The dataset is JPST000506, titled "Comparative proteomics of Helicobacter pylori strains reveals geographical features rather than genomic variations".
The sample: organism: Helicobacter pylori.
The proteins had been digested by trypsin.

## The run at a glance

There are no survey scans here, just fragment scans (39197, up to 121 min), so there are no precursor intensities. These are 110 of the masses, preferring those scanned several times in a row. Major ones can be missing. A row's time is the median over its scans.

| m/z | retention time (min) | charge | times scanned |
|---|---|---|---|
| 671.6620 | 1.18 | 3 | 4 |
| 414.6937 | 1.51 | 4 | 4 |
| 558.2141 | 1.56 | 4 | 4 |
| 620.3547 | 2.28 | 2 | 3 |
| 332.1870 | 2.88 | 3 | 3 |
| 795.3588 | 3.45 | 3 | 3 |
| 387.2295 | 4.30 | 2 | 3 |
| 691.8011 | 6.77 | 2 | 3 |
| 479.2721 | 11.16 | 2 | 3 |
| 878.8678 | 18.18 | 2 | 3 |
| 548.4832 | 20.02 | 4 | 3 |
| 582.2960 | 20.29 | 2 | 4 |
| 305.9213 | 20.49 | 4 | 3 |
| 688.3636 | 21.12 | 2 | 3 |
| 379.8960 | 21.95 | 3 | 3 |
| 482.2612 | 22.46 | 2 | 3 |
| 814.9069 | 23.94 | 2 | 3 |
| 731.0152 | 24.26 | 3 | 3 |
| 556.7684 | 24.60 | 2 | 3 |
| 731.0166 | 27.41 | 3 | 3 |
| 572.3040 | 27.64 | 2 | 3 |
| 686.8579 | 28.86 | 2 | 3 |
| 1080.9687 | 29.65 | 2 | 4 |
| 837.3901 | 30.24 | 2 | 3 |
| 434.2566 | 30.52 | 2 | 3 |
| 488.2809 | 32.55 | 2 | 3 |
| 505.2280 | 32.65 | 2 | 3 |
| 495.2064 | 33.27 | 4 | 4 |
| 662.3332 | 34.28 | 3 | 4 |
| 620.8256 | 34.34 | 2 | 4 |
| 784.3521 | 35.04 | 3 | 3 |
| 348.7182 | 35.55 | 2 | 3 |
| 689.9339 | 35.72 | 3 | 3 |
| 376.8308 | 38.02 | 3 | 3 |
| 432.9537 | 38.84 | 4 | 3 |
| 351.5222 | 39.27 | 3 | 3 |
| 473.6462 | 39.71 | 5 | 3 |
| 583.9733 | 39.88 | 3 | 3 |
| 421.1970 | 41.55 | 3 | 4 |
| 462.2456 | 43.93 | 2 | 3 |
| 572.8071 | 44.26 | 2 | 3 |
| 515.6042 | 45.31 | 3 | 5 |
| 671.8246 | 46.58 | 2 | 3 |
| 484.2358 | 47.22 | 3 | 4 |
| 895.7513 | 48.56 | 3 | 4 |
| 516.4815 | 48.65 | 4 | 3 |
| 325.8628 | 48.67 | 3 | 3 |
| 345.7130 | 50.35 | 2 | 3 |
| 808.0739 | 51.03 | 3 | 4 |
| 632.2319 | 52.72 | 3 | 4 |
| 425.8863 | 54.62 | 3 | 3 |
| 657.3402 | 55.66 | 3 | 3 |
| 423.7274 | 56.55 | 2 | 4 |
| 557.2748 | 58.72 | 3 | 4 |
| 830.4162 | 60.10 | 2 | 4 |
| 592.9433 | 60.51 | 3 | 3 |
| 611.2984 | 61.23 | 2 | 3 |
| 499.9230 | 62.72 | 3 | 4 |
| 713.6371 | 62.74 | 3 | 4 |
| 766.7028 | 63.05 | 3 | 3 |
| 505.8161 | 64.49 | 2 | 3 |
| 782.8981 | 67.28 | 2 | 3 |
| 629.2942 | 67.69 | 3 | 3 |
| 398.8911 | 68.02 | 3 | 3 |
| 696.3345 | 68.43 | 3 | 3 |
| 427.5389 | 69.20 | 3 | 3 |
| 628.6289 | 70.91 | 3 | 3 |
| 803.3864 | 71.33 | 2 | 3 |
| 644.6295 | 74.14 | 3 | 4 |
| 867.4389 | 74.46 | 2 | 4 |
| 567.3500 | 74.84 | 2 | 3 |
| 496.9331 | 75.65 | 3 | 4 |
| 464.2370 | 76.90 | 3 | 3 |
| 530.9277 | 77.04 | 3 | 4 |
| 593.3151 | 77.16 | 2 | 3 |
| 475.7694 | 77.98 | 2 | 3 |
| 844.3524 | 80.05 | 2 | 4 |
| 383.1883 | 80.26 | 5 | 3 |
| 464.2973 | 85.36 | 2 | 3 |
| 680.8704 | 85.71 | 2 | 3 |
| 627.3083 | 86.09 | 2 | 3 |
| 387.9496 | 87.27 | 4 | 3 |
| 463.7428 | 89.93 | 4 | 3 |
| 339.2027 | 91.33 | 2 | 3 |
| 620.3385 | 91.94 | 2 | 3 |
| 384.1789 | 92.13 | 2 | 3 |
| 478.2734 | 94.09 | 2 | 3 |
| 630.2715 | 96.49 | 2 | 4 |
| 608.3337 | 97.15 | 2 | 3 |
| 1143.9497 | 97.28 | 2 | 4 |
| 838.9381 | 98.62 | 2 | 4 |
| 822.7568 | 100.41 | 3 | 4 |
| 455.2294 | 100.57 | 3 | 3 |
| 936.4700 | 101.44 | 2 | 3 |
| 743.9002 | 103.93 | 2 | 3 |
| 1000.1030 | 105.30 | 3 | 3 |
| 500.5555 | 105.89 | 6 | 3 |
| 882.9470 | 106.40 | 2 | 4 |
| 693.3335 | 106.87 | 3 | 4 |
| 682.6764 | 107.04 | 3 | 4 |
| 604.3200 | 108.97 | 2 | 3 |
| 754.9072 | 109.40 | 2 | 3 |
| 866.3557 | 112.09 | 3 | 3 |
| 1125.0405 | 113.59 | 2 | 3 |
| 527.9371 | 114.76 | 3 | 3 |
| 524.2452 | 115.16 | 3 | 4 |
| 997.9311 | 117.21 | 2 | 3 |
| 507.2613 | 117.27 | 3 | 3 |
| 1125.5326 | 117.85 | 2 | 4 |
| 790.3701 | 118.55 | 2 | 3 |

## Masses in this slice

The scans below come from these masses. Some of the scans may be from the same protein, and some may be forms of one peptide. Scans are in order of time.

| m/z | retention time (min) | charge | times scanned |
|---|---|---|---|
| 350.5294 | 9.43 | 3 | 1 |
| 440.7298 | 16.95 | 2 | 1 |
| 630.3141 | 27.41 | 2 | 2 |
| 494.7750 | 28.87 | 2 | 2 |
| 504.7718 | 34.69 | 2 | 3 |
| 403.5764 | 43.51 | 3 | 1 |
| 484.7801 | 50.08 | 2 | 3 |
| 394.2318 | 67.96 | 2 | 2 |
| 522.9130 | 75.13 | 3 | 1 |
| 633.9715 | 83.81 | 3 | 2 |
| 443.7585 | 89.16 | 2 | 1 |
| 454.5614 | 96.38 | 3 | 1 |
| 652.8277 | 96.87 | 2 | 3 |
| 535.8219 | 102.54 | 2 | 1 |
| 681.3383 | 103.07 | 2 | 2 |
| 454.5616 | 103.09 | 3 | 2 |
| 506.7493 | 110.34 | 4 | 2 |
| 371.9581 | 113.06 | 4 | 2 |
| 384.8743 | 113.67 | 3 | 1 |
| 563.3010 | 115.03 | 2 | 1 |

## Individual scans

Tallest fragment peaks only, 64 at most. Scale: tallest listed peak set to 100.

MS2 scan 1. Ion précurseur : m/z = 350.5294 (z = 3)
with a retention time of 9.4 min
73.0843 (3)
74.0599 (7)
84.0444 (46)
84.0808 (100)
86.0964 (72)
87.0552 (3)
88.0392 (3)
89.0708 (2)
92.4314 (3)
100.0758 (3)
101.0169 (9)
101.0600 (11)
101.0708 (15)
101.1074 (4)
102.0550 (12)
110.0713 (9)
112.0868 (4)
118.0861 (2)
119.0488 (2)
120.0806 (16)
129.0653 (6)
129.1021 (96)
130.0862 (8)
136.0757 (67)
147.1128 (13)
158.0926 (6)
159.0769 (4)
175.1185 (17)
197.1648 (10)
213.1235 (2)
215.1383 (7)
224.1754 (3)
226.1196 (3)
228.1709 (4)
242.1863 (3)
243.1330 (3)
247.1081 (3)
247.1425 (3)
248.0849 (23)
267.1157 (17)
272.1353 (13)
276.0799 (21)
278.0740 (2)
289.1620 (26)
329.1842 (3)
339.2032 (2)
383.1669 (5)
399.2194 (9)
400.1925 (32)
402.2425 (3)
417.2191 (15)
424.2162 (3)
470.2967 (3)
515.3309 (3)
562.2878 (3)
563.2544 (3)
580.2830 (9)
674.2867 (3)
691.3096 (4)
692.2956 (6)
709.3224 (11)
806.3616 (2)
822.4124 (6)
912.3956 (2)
Potential peptides:
* VKIEYQNR: near certain, 99%
Protein: Peptide deformylase (def, P56419)
Peak assignments:
K-NH3 immonium: 84.08
L/I immonium: 86.10
Y immonium: 136.08
E-H2O immonium: 84.04
y3-NH3: 400.19
y2: 289.16
y1: 175.12
y3: 417.22
Q immonium: 101.07
y2-NH3: 272.14
E immonium: 102.06
y5: 709.32
y4: 580.28
y6: 822.41
y5-NH3: 692.30
y1-NH3: 158.09
K immonium: 101.11
y5-H2O: 691.31
b2: 228.17
R-NH3 immonium: 112.09
N immonium: 87.06
b4: 470.30
y4-NH3: 563.25

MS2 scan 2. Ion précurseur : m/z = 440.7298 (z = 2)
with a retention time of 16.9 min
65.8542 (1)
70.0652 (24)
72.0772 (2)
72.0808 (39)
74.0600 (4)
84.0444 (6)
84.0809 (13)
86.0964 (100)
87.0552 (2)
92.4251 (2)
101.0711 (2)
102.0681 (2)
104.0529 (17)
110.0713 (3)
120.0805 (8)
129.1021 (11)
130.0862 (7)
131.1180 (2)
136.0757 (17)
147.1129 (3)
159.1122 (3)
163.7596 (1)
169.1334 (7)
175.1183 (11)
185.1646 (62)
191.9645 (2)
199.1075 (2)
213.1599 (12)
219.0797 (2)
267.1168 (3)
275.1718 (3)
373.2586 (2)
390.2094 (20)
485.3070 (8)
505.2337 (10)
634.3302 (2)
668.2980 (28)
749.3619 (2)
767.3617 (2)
Potential peptides:
* LVYDTNR: near certain, 98%
Protein: Outer membrane protein (HPATCC43504_01106, A0AAD1G3Q6)
Peak assignments:
L/I immonium: 86.10
a2: 185.16
V immonium: 72.08
y5: 668.30
y3: 390.21
Y immonium: 136.08
b2: 213.16
y1: 175.12
y4: 505.23
T immonium: 74.06
y6: 767.36
N immonium: 87.06
y6-H2O: 749.36

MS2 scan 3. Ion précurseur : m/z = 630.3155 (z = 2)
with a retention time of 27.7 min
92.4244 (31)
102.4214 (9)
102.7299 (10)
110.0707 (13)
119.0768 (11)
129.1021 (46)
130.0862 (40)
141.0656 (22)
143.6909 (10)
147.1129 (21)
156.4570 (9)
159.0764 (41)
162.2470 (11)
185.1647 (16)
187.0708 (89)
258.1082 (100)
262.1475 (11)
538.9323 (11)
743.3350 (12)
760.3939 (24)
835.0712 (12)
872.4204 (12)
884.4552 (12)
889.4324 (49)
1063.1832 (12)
Potential peptides:
* [+57.0215]-EALELRDNDK: very likely, 85%
Protein: Enolase (eno, P48285)
Peak assignments:
b2: 258.11
b1: 187.07
y7: 889.43
y1-H2O: 129.10
a1: 159.08
y1-NH3: 130.09
y6: 760.39
y1: 147.11
y7-NH3: 872.42
b7: 884.46

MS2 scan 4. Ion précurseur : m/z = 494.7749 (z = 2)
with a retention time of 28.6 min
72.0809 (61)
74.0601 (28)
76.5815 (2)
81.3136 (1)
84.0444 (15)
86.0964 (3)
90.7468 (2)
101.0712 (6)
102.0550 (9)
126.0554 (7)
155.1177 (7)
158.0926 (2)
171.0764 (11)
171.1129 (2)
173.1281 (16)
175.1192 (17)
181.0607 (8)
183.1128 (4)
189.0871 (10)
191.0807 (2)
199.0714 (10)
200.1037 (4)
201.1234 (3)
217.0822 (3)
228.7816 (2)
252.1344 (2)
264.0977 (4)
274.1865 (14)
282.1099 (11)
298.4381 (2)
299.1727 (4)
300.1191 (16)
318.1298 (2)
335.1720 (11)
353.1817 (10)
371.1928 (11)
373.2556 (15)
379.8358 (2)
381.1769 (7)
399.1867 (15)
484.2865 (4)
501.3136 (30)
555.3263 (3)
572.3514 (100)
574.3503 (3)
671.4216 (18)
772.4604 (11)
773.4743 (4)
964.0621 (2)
Potential peptides:
* ESTVAQVVR: near certain, 99%
Protein: ATP synthase subunit alpha (atpA, P55987)
Peak assignments:
y5: 572.35
V immonium: 72.08
y4: 501.31
T immonium: 74.06
y6: 671.42
y1: 175.12
b3-H2O: 300.12
int TV-CO: 173.13
y3: 373.26
E-H2O immonium: 84.04
b4-H2O: 399.19
y2: 274.19
y7: 772.46
a2: 189.09
b2-H2O: 199.07
a1: 102.06
Q immonium: 101.07
int AQ: 200.10
y4-NH3: 484.29
int TV-H2O: 183.11
int VAQ: 299.17
b2: 217.08
y5-NH3: 555.33
int TV: 201.12
y1-NH3: 158.09
b3: 318.13
int VA: 171.11

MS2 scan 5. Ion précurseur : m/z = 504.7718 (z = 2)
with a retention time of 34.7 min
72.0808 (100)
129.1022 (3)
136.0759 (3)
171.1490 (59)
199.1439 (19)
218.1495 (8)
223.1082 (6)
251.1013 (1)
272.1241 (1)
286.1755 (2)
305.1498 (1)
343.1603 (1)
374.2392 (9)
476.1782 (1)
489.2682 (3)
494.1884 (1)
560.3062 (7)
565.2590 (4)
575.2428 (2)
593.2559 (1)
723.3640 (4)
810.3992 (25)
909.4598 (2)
Potential peptides:
* VVSYADGVAK: near certain, 99%
Protein: ATP synthase subunit alpha (atpA, P55987)
Peak assignments:
V immonium: 72.08
a2: 171.15
y8: 810.40
b2: 199.14
y4: 374.24
y2: 218.15
y6: 560.31
int SY-CO: 223.11
y7: 723.36
Y immonium: 136.08
y5: 489.27
y1-H2O: 129.10
y9: 909.46
b3: 286.18
int SY: 251.10
int ADGV: 343.16
int DGV: 272.12

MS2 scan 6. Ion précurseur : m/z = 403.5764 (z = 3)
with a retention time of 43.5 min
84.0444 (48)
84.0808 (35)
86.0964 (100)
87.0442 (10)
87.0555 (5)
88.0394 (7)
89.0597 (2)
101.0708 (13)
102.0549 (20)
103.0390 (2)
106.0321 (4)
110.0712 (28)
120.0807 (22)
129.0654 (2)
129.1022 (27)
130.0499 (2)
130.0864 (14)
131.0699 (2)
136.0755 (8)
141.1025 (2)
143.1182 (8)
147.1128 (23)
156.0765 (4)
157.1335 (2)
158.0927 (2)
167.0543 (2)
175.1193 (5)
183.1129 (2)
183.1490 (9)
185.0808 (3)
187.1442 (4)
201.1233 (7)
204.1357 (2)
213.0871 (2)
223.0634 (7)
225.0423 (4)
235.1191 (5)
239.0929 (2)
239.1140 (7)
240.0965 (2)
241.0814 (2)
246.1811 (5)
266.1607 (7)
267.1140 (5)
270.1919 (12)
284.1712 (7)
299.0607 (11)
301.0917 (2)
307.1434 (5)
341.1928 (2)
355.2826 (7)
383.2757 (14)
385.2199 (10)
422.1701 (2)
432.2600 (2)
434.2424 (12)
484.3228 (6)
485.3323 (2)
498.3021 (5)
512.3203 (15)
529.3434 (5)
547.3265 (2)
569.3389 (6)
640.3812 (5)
Potential peptides:
* RLLEQALTHK: near certain, 99%
Protein: Ribonuclease 3 (rnc, P56118)
Peak assignments:
L/I immonium: 86.10
E-H2O immonium: 84.04
K-NH3 immonium: 84.08
H immonium: 110.07
y1-H2O: 129.10
y1: 147.11
E immonium: 102.05
b4: 512.32
b3: 383.28
y1-NH3: 130.09
Q immonium: 101.07
b2: 270.19
y3: 385.22
y2: 284.17
int TH: 239.11
a3: 355.28
y2-H2O: 266.16
a4: 484.32
y5: 569.34
b5: 640.38
y4: 498.30

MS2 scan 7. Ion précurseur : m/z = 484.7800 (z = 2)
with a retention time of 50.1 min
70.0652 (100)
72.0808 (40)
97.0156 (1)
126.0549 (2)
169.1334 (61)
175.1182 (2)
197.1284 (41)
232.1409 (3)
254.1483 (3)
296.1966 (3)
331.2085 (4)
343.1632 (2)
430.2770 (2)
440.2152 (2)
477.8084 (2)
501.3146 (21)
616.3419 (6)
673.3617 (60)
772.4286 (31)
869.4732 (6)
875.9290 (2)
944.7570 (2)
Potential peptides:
* VPVGDAVVGR: near certain, 99%
Protein: ATP synthase subunit alpha (atpA, P55987)
Peak assignments:
P immonium: 70.07
a2: 169.13
y7: 673.36
b2: 197.13
V immonium: 72.08
y8: 772.43
y5: 501.31
y6: 616.34
y3: 331.21
int PVG: 254.15
b3: 296.20
y2: 232.14
y4: 430.28
y1: 175.12
int VGDA: 343.16
int PVGDA: 440.22

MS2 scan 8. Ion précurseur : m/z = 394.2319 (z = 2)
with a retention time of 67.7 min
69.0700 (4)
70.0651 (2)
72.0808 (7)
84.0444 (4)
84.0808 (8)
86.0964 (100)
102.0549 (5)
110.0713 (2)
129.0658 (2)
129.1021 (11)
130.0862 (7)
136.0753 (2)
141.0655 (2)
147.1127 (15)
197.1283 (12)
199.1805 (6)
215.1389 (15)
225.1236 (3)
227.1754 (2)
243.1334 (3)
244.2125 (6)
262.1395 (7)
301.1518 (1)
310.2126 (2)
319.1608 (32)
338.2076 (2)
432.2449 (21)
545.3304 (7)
Potential peptides:
* ELIIGDK: near certain, 98%
Protein: ATP synthase subunit alpha (atpA, P55987)
Peak assignments:
L/I immonium: 86.10
y3: 319.16
y4: 432.24
a2: 215.14
y1: 147.11
y1-H2O: 129.10
K-NH3 immonium: 84.08
y5: 545.33
y2: 262.14
y1-NH3: 130.09
int LI-CO: 199.18
a1: 102.05
E-H2O immonium: 84.04
b2: 243.13
b2-H2O: 225.12
b3-H2O: 338.21
int LI: 227.18
y3-H2O: 301.15

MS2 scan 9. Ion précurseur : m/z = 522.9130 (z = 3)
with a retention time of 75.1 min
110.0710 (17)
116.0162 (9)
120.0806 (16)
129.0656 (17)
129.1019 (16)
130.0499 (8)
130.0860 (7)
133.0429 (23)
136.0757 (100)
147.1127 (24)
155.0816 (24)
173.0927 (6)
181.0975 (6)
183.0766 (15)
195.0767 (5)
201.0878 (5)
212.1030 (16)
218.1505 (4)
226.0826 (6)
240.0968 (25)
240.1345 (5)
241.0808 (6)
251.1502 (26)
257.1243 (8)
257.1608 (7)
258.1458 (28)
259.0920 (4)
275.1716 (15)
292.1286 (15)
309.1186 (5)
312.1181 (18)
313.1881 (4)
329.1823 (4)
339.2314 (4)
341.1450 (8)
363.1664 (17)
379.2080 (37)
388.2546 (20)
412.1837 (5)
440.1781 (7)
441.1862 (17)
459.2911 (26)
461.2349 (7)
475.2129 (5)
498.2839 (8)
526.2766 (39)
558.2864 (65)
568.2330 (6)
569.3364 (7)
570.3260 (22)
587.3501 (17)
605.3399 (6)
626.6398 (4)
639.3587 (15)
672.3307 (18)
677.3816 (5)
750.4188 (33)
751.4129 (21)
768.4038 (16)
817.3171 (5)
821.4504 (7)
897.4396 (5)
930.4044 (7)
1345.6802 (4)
Potential peptides:
* EAEQQC[+57.0215]AYQALQK: near certain, 99%
Protein: Ribonuclease 3 (rnc, P56118)
Peak assignments:
Y immonium: 136.08
y6: 750.42
y2-NH3: 258.15
y4: 459.29
y1: 147.11
C(cam) immonium: 133.04
y5-NH3: 570.33
y3: 388.25
b3-H2O: 312.12
y5: 587.35
int AYQ: 363.17
y1-H2O: 129.10
b2-H2O: 183.08
y2: 275.17
y2-H2O: 257.16
b4-H2O: 440.18
y1-NH3: 130.09
y7: 821.45
b5-H2O: 568.23
a2: 173.09
b7: 817.32
b2: 201.09
int QAL: 313.19

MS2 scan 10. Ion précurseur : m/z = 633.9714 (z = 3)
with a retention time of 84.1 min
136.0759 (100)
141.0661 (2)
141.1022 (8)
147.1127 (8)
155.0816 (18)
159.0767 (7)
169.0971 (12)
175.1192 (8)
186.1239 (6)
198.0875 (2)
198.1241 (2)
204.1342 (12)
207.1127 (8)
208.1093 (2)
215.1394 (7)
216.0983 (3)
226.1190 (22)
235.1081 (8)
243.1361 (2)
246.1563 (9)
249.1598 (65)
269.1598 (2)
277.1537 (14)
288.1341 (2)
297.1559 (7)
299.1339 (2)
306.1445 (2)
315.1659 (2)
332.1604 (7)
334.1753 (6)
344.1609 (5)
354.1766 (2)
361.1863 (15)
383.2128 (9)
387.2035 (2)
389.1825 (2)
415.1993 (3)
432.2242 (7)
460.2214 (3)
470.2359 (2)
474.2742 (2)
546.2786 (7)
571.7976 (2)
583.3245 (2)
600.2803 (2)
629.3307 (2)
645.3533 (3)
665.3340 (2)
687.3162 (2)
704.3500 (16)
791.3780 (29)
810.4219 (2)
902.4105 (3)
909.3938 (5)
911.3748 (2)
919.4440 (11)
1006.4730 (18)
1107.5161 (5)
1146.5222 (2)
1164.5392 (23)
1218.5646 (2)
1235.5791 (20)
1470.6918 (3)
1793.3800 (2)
Potential peptides:
* YLGPAYAGTSQSASYHAR: near certain, 99%
Protein: Outer membrane protein (HPATCC43504_01106, A0AAD1G3Q6)
Peak assignments:
Y immonium: 136.08
a2: 249.16
y7: 791.38
y11: 1164.54
int GPA: 226.12
y12: 1235.58
int GP: 155.08
y9: 1006.47
y6: 704.35
b2: 277.15
int PA: 169.10
y8: 919.44
y3: 383.21
y2: 246.16
y1: 175.12
int AY-CO: 207.11
int AY: 235.11
int PA-CO: 141.10
y4: 546.28
int PAY: 332.16
int GT: 159.08
b3: 334.18
y10: 1107.52
y6-NH3++: 344.16
y8++: 460.22
y8-NH3: 902.41
int SQ: 216.10
int SQ-H2O: 198.09
y12-NH3: 1218.56
int AYA: 306.14
y6-NH3: 687.32
int GT-H2O: 141.07
y11-H2O: 1146.52
int GPAY: 389.18
b6: 665.33

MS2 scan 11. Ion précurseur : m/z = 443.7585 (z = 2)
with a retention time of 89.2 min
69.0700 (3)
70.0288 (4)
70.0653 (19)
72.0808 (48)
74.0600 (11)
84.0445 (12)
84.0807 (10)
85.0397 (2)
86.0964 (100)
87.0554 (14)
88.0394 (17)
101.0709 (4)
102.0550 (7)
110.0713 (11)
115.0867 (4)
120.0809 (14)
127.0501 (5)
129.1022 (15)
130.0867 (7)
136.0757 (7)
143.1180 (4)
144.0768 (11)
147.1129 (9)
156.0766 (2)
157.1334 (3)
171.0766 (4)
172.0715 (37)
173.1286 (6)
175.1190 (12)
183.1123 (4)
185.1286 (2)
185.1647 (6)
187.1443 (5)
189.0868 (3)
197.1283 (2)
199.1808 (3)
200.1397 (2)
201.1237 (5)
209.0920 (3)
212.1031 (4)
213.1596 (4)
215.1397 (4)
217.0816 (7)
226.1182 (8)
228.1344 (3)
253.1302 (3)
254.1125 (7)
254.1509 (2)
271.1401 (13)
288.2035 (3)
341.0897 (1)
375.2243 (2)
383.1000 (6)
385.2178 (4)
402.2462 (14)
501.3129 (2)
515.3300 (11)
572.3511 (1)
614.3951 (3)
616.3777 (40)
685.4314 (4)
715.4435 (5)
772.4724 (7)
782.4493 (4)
Potential peptides:
* NGVTLNIR: near certain, 99%
Protein: Outer membrane protein (HPATCC43504_01106, A0AAD1G3Q6)
Peak assignments:
L/I immonium: 86.10
V immonium: 72.08
y5: 616.38
b2: 172.07
y3: 402.25
a1: 87.06
b3: 271.14
y1: 175.12
T immonium: 74.06
a2: 144.08
y4: 515.33
b3-NH3: 254.11
y7: 772.47
int VT-CO: 173.13
int TL-CO: 187.14
int VT: 201.12
y6: 715.44
int VT-H2O: 183.11
y3-NH3: 385.22
int TL: 215.14
int LN: 228.13
b3-H2O: 253.13
y2: 288.20
int TL-H2O: 197.13
int LN-CO: 200.14

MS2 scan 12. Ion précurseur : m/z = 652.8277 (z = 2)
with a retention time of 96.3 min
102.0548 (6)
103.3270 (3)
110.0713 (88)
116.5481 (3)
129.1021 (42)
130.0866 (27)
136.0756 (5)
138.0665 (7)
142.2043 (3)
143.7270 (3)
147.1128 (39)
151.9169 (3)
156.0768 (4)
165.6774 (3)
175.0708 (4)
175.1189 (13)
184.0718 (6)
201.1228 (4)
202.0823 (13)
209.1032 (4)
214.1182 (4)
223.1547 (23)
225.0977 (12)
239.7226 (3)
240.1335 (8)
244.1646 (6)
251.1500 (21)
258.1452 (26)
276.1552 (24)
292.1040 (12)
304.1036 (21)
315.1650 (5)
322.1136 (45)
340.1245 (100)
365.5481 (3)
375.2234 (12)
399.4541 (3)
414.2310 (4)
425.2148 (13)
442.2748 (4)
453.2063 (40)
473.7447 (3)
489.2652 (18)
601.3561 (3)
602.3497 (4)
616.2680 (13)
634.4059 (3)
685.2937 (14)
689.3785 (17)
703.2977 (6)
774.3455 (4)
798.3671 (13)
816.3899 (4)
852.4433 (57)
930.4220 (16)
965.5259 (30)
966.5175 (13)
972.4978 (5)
Potential peptides:
* DSHIYSINVEK: near certain, 99%
Protein: Large ribosomal subunit protein uL15 (rplO, P56040)
Peak assignments:
b3: 340.12
H immonium: 110.07
y7: 852.44
b3-H2O: 322.11
y1-H2O: 129.10
b4: 453.21
y1: 147.11
y8: 965.53
y1-NH3: 130.09
y2-H2O: 258.15
y2: 276.16
int HI-CO: 223.15
int HI: 251.15
y4: 489.27
y6: 689.38
b8: 930.42
b6-H2O: 685.29
b7-H2O: 798.37
b5: 616.27
a4: 425.21
y3: 375.22
int SH: 225.10
E immonium: 102.05
b6: 703.30
int SIN: 315.17
Y immonium: 136.08
int NV: 214.12
int SI: 201.12
y5: 602.35
int SINV: 414.23
b7: 816.39
a2: 175.07

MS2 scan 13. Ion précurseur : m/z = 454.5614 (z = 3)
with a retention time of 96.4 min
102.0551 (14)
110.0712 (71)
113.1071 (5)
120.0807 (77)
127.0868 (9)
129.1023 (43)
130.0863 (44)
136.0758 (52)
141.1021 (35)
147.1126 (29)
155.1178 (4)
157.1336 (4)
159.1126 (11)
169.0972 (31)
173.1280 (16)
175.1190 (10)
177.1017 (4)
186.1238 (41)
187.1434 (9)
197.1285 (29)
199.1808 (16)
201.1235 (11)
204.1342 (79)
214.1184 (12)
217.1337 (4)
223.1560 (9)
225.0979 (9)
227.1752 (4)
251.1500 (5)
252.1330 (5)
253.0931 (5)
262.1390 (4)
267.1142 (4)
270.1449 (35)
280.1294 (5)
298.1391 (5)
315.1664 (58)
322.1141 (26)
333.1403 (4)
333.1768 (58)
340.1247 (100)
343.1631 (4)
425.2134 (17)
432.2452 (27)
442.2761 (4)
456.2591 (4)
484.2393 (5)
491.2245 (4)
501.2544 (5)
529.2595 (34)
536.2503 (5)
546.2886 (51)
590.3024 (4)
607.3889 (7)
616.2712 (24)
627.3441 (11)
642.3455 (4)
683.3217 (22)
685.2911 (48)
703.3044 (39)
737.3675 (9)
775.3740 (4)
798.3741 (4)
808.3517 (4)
Against scan 12, this peptide measures about 57.02 Da heavier. Shared peaks include scan 12's b3, b5, b6 and y1. Shifted by that mass: scan 12's y2 to 333.18, y3 to 432.25, y4 to 546.29.
Potential peptides:
* DSHIYSINVE[+57.0215]K: likely, 75%
Protein: Large ribosomal subunit protein uL15 (rplO, P56040), if the peptide is right
Peak assignments:
b3: 340.12
H immonium: 110.07
y2-H2O: 315.17
y2: 333.18
Y immonium: 136.08
y4: 546.29
b6-H2O: 685.29
y1-NH3: 130.09
y1-H2O: 129.10
int NV-CO: 186.12
b6: 703.30
y4-NH3: 529.26
y1: 147.11
y3: 432.25
b3-H2O: 322.11
b5: 616.27
int SI-CO: 173.13
int NV: 214.12
int SI: 201.12
int HI-CO: 223.16
int SH: 225.10
int HI: 251.15
b7-H2O: 798.37
y5-NH3: 642.35

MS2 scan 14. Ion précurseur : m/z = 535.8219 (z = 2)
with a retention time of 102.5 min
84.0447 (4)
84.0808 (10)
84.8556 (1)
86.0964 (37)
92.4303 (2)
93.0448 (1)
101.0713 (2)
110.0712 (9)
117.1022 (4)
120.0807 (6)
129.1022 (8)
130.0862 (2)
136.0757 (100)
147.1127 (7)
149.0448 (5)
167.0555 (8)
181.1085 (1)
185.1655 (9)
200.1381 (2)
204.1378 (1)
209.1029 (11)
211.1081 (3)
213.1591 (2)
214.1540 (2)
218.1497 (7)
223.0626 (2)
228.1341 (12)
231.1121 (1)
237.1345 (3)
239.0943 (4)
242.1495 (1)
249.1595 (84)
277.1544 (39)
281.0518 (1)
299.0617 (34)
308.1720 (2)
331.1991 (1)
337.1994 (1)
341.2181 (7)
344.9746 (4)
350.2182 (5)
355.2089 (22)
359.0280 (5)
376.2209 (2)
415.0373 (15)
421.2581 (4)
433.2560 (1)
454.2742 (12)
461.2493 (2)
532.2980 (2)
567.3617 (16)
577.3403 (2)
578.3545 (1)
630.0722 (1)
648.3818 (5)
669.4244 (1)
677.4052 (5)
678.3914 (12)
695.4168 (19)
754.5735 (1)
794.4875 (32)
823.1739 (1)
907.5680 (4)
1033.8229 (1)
Potential peptides:
* YLVQLVHAK: near certain, 99%
Protein: Uroporphyrinogen decarboxylase (hemE, O25325)
Peak assignments:
Y immonium: 136.08
a2: 249.16
b2: 277.15
L/I immonium: 86.10
y7: 794.49
y3: 355.21
y6: 695.42
y5: 567.36
int VQ: 228.13
y4: 454.27
y6-NH3: 678.39
int HA: 209.10
K-NH3 immonium: 84.08
H immonium: 110.07
int LV-CO: 185.17
y1-H2O: 129.10
y2: 218.15
int LVQ: 341.22
y1: 147.11
int LVH: 350.22
y8: 907.57
Q-NH3 immonium: 84.04
int LVHA: 421.26
int VH: 237.13
y1-NH3: 130.09
int VHA: 308.17
Q immonium: 101.07
int LV: 213.16
int QL-CO: 214.15
b3: 376.22
y2-H2O: 200.14
int QL: 242.15
y3-H2O: 337.20
int HA-CO: 181.11

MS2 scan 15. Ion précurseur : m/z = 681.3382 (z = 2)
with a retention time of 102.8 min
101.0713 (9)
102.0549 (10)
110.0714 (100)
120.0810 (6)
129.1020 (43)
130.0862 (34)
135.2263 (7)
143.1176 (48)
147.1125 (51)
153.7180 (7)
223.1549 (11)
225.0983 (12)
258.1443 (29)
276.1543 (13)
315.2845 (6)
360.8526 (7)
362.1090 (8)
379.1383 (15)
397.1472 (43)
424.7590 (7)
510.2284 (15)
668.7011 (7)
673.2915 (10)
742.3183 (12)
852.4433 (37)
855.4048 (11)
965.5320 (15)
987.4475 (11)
Potential peptides:
* DSH[+57.0215]IYSINVEK: long shot, 35%
* [+57.0215]-DSHIYSINVEK: long shot, 30%
* D[+57.0215]SHIYSINVEK: long shot, 10%
Localization is not certain.
Protein: Large ribosomal subunit protein uL15 (rplO, P56040), if the peptide is right
Peak assignments under the best match:
H immonium: 110.07
y1: 147.11
b3: 397.15
y1-H2O: 129.10
y7: 852.44
y1-NH3: 130.09
y2-H2O: 258.14
b4: 510.23
y8: 965.53
b3-H2O: 379.14
y2: 276.15
b6-H2O: 742.32
b7-H2O: 855.40
b8: 987.45
b5: 673.29
E immonium: 102.05

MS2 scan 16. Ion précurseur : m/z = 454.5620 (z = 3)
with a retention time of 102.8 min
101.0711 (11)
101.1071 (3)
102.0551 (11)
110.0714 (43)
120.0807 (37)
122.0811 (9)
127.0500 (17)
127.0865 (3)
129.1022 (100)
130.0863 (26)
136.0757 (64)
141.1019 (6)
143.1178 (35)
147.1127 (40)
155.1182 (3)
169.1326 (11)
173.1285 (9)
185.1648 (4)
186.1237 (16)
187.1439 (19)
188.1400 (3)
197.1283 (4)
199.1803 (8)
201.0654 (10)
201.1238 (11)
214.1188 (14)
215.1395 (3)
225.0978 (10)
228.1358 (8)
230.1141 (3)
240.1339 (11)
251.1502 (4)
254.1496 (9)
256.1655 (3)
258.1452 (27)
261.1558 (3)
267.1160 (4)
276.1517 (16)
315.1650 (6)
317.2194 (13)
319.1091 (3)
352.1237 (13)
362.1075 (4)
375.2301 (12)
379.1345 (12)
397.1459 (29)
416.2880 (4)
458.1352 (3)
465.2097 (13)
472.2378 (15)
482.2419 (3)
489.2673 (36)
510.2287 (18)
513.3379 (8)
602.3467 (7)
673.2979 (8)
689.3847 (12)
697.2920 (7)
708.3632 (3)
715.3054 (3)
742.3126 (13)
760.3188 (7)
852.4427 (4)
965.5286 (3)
Potential peptides:
* [+57.0215]-DSHIYSINVEK: toss-up, 45%
* DSH[+57.0215]IYSINVEK: long shot, 25%
* D[+57.0215]SHIYSINVEK: long shot, 5%
Localization is not certain.
Protein: Large ribosomal subunit protein uL15 (rplO, P56040), if the peptide is right
Peak assignments under the best match:
y1-H2O: 129.10
Y immonium: 136.08
H immonium: 110.07
y1: 147.11
y4: 489.27
b3: 397.15
y2-H2O: 258.15
y1-NH3: 130.09
b4: 510.23
int NV-CO: 186.12
y2: 276.15
y4-NH3: 472.24
int NV: 214.12
b6-H2O: 742.31
b3-H2O: 379.13
y6: 689.38
y3: 375.23
int SI: 201.12
E immonium: 102.06
int SH: 225.10
int SI-CO: 173.13
b5: 673.30
int IN: 228.14
y5: 602.35
b6: 760.32
int SIN: 315.17
y7: 852.44
int HI: 251.15
K immonium: 101.11
y8: 965.53

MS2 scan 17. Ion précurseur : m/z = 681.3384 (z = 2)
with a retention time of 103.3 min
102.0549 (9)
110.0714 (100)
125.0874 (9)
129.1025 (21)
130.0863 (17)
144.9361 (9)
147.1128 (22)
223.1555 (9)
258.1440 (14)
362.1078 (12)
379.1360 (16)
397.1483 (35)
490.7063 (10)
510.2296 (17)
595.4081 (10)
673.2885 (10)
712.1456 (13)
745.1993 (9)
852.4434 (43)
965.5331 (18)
Potential peptides:
* [+57.0215]-DSHIYSINVEK: long shot, 20%
* DSH[+57.0215]IYSINVEK: long shot, 15%
Localization is not certain.
Protein: Large ribosomal subunit protein uL15 (rplO, P56040), if the peptide is right
Peak assignments under the best match:
H immonium: 110.07
y7: 852.44
b3: 397.15
y1: 147.11
y1-H2O: 129.10
y8: 965.53
b4: 510.23
y1-NH3: 130.09
b3-H2O: 379.14
y2-H2O: 258.14
b5: 673.29
E immonium: 102.05

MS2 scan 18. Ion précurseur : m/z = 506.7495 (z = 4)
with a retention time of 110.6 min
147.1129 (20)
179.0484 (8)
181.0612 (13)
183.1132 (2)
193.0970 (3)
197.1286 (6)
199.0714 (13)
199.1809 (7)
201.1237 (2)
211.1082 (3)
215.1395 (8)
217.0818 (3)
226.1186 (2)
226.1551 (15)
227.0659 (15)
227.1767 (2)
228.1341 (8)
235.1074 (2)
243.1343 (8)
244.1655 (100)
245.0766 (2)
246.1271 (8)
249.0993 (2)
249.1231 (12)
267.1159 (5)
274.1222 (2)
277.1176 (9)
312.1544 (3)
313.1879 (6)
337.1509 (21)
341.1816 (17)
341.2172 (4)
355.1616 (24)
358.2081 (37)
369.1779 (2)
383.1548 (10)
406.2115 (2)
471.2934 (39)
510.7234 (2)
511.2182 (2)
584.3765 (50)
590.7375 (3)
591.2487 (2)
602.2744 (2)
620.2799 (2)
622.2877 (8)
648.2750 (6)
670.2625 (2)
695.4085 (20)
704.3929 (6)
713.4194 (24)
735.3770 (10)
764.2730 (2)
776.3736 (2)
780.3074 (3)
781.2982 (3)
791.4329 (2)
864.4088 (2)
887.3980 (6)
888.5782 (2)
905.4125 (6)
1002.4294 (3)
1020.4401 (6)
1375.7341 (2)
Potential peptides:
* EDGVQHKEDC[+57.0215]LEIINPK: very likely, 90%
Protein: Peptide deformylase (def, P56419)
Peak assignments:
y2: 244.17
y5: 584.38
y4: 471.29
y3: 358.21
y6: 713.42
y1: 147.11
y6-H2O: 695.41
y3-NH3: 341.18
b2-H2O: 227.07
y2-H2O: 226.16
b4-H2O: 383.15
int VQ: 228.13
int LE-CO: 215.14
int LE: 243.13
int C[+57.0215]L-CO: 246.13
int II-CO: 199.18
b9-H2O: 1020.44
b6-H2O: 648.28
b8-H2O: 905.41
int IIN: 341.22
a2: 217.08
b10-H2O++: 590.74
int II: 227.18
int C[+57.0215]L: 274.12
b5-H2O: 511.22
b7-H2O: 776.37
b2: 245.08
b9-H2O++: 510.72

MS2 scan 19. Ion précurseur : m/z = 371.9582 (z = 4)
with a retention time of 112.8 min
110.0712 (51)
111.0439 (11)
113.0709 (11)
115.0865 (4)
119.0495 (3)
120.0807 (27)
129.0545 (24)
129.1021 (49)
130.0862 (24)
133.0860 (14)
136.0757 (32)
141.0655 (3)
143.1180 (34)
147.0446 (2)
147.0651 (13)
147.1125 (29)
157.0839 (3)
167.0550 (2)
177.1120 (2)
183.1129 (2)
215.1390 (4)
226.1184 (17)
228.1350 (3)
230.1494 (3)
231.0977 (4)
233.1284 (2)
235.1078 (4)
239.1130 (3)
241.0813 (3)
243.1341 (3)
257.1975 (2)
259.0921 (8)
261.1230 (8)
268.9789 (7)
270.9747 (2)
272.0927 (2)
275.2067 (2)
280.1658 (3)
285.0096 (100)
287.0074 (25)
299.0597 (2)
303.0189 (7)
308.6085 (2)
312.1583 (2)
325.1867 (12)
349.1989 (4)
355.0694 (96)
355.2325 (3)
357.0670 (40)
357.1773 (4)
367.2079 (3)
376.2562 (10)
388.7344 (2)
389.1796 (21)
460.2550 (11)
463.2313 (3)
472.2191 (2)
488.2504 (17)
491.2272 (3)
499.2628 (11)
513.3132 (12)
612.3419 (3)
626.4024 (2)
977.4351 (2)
Potential peptides:
* YPQVLEEIHTKK: near certain, 99%
Protein: ATP synthase subunit alpha (atpA, P55987)
Peak assignments:
H immonium: 110.07
y1-H2O: 129.10
Y immonium: 136.08
y1: 147.11
y1-NH3: 130.09
b3: 389.18
b4: 488.25
int PQV: 325.19
y4: 513.31
a4: 460.26
y3: 376.26
b2: 261.12
int HTK-H2O: 349.20
int HTK: 367.21
y2: 275.21
y5: 626.40
y2-H2O: 257.20
a2: 233.13

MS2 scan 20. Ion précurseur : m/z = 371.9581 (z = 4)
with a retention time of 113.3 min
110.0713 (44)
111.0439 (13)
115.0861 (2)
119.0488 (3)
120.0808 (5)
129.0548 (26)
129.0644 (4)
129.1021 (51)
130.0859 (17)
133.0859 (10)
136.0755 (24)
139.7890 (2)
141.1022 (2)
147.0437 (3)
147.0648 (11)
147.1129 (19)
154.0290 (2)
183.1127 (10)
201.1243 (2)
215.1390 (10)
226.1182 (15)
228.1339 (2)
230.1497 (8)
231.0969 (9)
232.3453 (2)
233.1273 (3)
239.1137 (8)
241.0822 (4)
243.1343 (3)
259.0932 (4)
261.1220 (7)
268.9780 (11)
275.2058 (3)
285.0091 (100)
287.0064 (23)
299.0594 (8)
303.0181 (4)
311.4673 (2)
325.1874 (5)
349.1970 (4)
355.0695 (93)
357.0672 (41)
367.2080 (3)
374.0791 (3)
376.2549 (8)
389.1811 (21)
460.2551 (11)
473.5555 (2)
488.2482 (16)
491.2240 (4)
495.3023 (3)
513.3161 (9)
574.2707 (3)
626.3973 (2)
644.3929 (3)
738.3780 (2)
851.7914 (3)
Same precursor as scan 19. Recurring here: scan 19's b2, b3, b4, y1, y2, y3, y4 and y5.
Potential peptides:
* YPQVLEEIHTKK: near certain, 99%
Protein: ATP synthase subunit alpha (atpA, P55987)
Peak assignments:
y1-H2O: 129.10
H immonium: 110.07
Y immonium: 136.08
b3: 389.18
y1: 147.11
y1-NH3: 130.09
b4: 488.25
a4: 460.26
y4: 513.32
y3: 376.25
b2: 261.12
int PQV: 325.19
int HTK-H2O: 349.20
y2: 275.21
a2: 233.13
int HTK: 367.21
y4-H2O: 495.30
y5: 626.40

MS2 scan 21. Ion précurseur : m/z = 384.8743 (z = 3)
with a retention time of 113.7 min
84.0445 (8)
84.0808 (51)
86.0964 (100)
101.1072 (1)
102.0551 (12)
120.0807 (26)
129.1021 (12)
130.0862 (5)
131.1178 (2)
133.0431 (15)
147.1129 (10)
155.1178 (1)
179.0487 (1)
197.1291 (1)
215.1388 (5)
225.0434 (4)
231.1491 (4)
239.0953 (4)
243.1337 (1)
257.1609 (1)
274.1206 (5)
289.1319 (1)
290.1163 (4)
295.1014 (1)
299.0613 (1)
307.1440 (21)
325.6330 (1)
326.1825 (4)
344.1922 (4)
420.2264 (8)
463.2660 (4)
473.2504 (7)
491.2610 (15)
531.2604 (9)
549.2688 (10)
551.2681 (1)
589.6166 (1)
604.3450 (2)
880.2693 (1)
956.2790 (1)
Potential peptides:
* KAGSFLELC[+57.0215]K: near certain, 99%
Protein: Uroporphyrinogen decarboxylase (hemE, O25325)
Peak assignments:
L/I immonium: 86.10
K-NH3 immonium: 84.08
b3-H2O++: 120.08
y2: 307.14
C(cam) immonium: 133.04
b5: 491.26
E immonium: 102.06
y1-H2O: 129.10
y4: 549.27
y1: 147.11
y4-H2O: 531.26
E-H2O immonium: 84.04
y3: 420.23
b5-H2O: 473.25
y1-NH3: 130.09
int LC[+57.0215]: 274.12
int LE-CO: 215.14
a5: 463.27
b4: 344.19
y2-NH3: 290.12
b4-H2O: 326.18
b6: 604.35
int LE: 243.13
b3: 257.16
y2-H2O: 289.13
a1: 101.11

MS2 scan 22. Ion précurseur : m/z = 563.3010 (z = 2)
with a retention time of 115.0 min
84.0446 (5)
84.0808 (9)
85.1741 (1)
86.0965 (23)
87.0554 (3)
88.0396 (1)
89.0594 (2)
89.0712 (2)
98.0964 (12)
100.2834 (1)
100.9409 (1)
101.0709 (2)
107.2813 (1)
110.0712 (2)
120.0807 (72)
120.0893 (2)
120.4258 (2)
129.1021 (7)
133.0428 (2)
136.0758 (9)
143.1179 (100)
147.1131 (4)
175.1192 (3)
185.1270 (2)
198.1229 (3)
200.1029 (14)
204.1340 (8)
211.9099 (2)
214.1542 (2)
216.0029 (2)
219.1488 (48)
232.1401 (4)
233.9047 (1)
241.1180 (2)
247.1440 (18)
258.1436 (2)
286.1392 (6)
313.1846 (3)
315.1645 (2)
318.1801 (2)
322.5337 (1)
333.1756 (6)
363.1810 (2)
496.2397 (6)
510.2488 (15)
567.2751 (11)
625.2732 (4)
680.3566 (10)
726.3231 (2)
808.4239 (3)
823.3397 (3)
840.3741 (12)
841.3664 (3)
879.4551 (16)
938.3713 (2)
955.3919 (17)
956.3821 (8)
Potential peptides:
* FVAQIAYEGK: near certain, 99%
Protein: Lipoprotein (HPATCC43504_00154, A0AAD1DAB6)
Peak assignments:
F immonium: 120.08
a2: 219.15
L/I immonium: 86.10
b2: 247.14
y8: 879.46
int AQ: 200.10
y5: 567.28
y6: 680.36
Y immonium: 136.08
K-NH3 immonium: 84.08
y2: 204.13
y1-H2O: 129.10
y4: 496.24
y3: 333.18
E-H2O immonium: 84.04
y1: 147.11
y7: 808.42
int AQI: 313.18
y3-H2O: 315.16
Q immonium: 101.07
b3: 318.18
int IA: 185.13

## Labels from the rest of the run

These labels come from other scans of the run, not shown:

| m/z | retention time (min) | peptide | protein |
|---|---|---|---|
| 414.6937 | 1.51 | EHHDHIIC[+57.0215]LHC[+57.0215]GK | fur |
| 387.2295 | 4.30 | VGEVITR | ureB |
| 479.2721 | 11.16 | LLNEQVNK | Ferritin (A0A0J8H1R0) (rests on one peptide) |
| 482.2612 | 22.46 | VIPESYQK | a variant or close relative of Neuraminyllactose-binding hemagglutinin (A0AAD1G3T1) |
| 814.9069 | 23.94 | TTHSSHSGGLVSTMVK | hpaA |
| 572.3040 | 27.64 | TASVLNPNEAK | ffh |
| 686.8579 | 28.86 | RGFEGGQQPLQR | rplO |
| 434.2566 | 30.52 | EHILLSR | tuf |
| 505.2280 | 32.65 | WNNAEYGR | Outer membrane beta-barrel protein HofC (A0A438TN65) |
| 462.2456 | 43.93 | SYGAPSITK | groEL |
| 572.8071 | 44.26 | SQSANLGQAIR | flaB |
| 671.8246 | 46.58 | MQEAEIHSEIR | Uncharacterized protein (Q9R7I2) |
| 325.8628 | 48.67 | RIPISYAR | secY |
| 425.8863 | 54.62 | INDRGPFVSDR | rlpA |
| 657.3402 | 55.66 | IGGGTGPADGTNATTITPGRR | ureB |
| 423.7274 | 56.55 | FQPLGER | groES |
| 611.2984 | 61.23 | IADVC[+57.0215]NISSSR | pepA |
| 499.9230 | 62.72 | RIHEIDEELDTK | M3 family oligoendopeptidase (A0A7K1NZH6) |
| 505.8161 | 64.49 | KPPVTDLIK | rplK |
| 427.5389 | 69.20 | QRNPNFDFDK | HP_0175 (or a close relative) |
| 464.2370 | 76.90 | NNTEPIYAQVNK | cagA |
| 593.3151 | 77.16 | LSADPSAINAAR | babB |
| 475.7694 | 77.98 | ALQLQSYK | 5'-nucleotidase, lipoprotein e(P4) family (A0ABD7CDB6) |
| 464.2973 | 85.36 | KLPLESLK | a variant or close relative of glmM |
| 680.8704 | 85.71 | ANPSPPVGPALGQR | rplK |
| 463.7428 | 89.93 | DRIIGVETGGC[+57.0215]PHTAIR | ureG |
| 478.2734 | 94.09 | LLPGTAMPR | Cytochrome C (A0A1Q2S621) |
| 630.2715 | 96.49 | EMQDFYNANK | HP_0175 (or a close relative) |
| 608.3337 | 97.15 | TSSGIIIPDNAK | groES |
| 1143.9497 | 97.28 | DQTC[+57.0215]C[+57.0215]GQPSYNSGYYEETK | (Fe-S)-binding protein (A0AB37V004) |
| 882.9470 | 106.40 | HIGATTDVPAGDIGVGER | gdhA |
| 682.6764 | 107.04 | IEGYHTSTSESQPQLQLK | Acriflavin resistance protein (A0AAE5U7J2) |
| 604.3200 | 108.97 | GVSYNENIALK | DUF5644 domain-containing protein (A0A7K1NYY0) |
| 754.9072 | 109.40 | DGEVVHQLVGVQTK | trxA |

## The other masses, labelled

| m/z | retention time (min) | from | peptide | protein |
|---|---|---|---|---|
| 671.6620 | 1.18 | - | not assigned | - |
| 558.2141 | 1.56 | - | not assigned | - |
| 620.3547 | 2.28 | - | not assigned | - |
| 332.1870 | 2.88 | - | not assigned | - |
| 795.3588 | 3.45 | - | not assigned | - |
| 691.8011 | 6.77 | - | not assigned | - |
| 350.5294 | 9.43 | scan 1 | VKIEYQNR | def |
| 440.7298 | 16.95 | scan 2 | LVYDTNR | Outer membrane protein (A0AAD1G3Q6) |
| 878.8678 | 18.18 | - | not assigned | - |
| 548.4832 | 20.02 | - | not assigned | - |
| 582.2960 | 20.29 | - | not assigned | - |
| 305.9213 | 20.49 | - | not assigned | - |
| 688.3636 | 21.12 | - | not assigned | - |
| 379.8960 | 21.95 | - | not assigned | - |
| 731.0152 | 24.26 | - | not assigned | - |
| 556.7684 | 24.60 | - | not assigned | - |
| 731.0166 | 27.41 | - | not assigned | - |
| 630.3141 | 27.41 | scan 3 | [+57.0215]-EALELRDNDK | eno |
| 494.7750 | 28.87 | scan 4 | ESTVAQVVR | atpA |
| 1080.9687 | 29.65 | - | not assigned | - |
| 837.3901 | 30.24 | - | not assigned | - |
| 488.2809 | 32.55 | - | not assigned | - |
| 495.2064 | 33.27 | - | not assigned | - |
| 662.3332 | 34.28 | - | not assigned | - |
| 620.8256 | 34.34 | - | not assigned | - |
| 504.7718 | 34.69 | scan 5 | VVSYADGVAK | atpA |
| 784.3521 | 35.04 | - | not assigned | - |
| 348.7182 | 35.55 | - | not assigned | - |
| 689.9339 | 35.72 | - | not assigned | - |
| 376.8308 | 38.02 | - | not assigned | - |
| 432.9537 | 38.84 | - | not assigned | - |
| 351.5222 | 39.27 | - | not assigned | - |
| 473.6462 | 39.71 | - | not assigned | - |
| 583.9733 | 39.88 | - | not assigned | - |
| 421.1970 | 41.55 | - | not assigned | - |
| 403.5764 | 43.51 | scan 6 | RLLEQALTHK | rnc |
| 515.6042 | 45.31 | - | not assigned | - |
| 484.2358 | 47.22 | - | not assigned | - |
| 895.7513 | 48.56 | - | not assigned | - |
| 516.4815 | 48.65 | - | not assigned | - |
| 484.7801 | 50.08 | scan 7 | VPVGDAVVGR | atpA |
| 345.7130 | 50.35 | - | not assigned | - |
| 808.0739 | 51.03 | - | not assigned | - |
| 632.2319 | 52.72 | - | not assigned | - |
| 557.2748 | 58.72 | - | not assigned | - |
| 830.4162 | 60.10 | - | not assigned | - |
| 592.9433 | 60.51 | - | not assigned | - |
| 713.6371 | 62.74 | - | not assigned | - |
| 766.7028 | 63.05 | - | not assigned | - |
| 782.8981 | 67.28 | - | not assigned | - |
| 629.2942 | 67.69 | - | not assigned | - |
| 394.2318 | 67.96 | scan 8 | ELIIGDK | atpA |
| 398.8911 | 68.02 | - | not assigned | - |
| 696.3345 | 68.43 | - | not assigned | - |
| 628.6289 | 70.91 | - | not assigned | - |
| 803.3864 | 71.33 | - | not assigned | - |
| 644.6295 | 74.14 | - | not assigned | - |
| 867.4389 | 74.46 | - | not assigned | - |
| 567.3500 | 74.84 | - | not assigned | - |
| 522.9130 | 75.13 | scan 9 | EAEQQC[+57.0215]AYQALQK | rnc |
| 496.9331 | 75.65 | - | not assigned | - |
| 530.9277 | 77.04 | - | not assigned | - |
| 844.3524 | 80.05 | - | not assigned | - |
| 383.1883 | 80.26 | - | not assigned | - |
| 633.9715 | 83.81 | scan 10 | YLGPAYAGTSQSASYHAR | Outer membrane protein (A0AAD1G3Q6) |
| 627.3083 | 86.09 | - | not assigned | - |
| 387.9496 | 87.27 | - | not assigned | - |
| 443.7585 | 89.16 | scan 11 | NGVTLNIR | Outer membrane protein (A0AAD1G3Q6) |
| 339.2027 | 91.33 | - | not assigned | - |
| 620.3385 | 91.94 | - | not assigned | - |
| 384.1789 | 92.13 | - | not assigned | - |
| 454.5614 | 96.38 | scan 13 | DSHIYSINVE[+57.0215]K (uncertain) | rplO, if the peptide is right |
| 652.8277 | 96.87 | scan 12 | DSHIYSINVEK | rplO |
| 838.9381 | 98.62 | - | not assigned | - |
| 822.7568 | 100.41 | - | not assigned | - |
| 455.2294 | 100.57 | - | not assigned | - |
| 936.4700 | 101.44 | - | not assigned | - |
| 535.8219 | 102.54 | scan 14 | YLVQLVHAK | hemE |
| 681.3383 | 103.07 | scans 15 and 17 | DSH[+57.0215]IYSINVEK (only a guess) | rplO, if the peptide is right |
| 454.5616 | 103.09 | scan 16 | [+57.0215]-DSHIYSINVEK (only a guess) | rplO, if the peptide is right |
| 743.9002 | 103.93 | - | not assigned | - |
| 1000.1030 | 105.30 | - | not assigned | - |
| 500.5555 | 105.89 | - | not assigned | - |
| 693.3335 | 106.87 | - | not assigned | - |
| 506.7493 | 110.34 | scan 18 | EDGVQHKEDC[+57.0215]LEIINPK | def |
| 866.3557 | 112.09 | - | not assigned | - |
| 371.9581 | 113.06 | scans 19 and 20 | YPQVLEEIHTKK | atpA |
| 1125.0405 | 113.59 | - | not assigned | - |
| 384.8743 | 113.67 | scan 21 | KAGSFLELC[+57.0215]K | hemE |
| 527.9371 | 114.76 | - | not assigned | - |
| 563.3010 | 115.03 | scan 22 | FVAQIAYEGK | Lipoprotein (A0AAD1DAB6) |
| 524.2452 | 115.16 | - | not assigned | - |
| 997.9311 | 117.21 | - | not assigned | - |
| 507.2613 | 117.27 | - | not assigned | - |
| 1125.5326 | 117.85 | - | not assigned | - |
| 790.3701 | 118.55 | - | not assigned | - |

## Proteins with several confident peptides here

- Scans 1 and 18: 2 peptides of Peptide deformylase (def, P56419). These scans cover residues 66-82 and 112-119 of its 174 residues.
- Scans 2, 10 and 11: 3 peptides of Outer membrane protein (HPATCC43504_01106, A0AAD1G3Q6). These scans cover residues 152-169, 298-304 and 351-358 of its 538 residues.
- Scans 4, 5, 7, 8, 19 and 20: 5 peptides of ATP synthase subunit alpha (atpA, P55987). These scans cover residues 32-41, 98-107, 166-172, 203-211 and 469-480 of its 503 residues.
- Scans 6 and 9: 2 peptides of Ribonuclease 3 (rnc, P56118). These scans cover residues 33-42 and 222-234 of its 239 residues.
- Scans 14 and 21: 2 peptides of Uroporphyrinogen decarboxylase (hemE, O25325). These scans cover residues 36-45 and 328-336 of its 339 residues.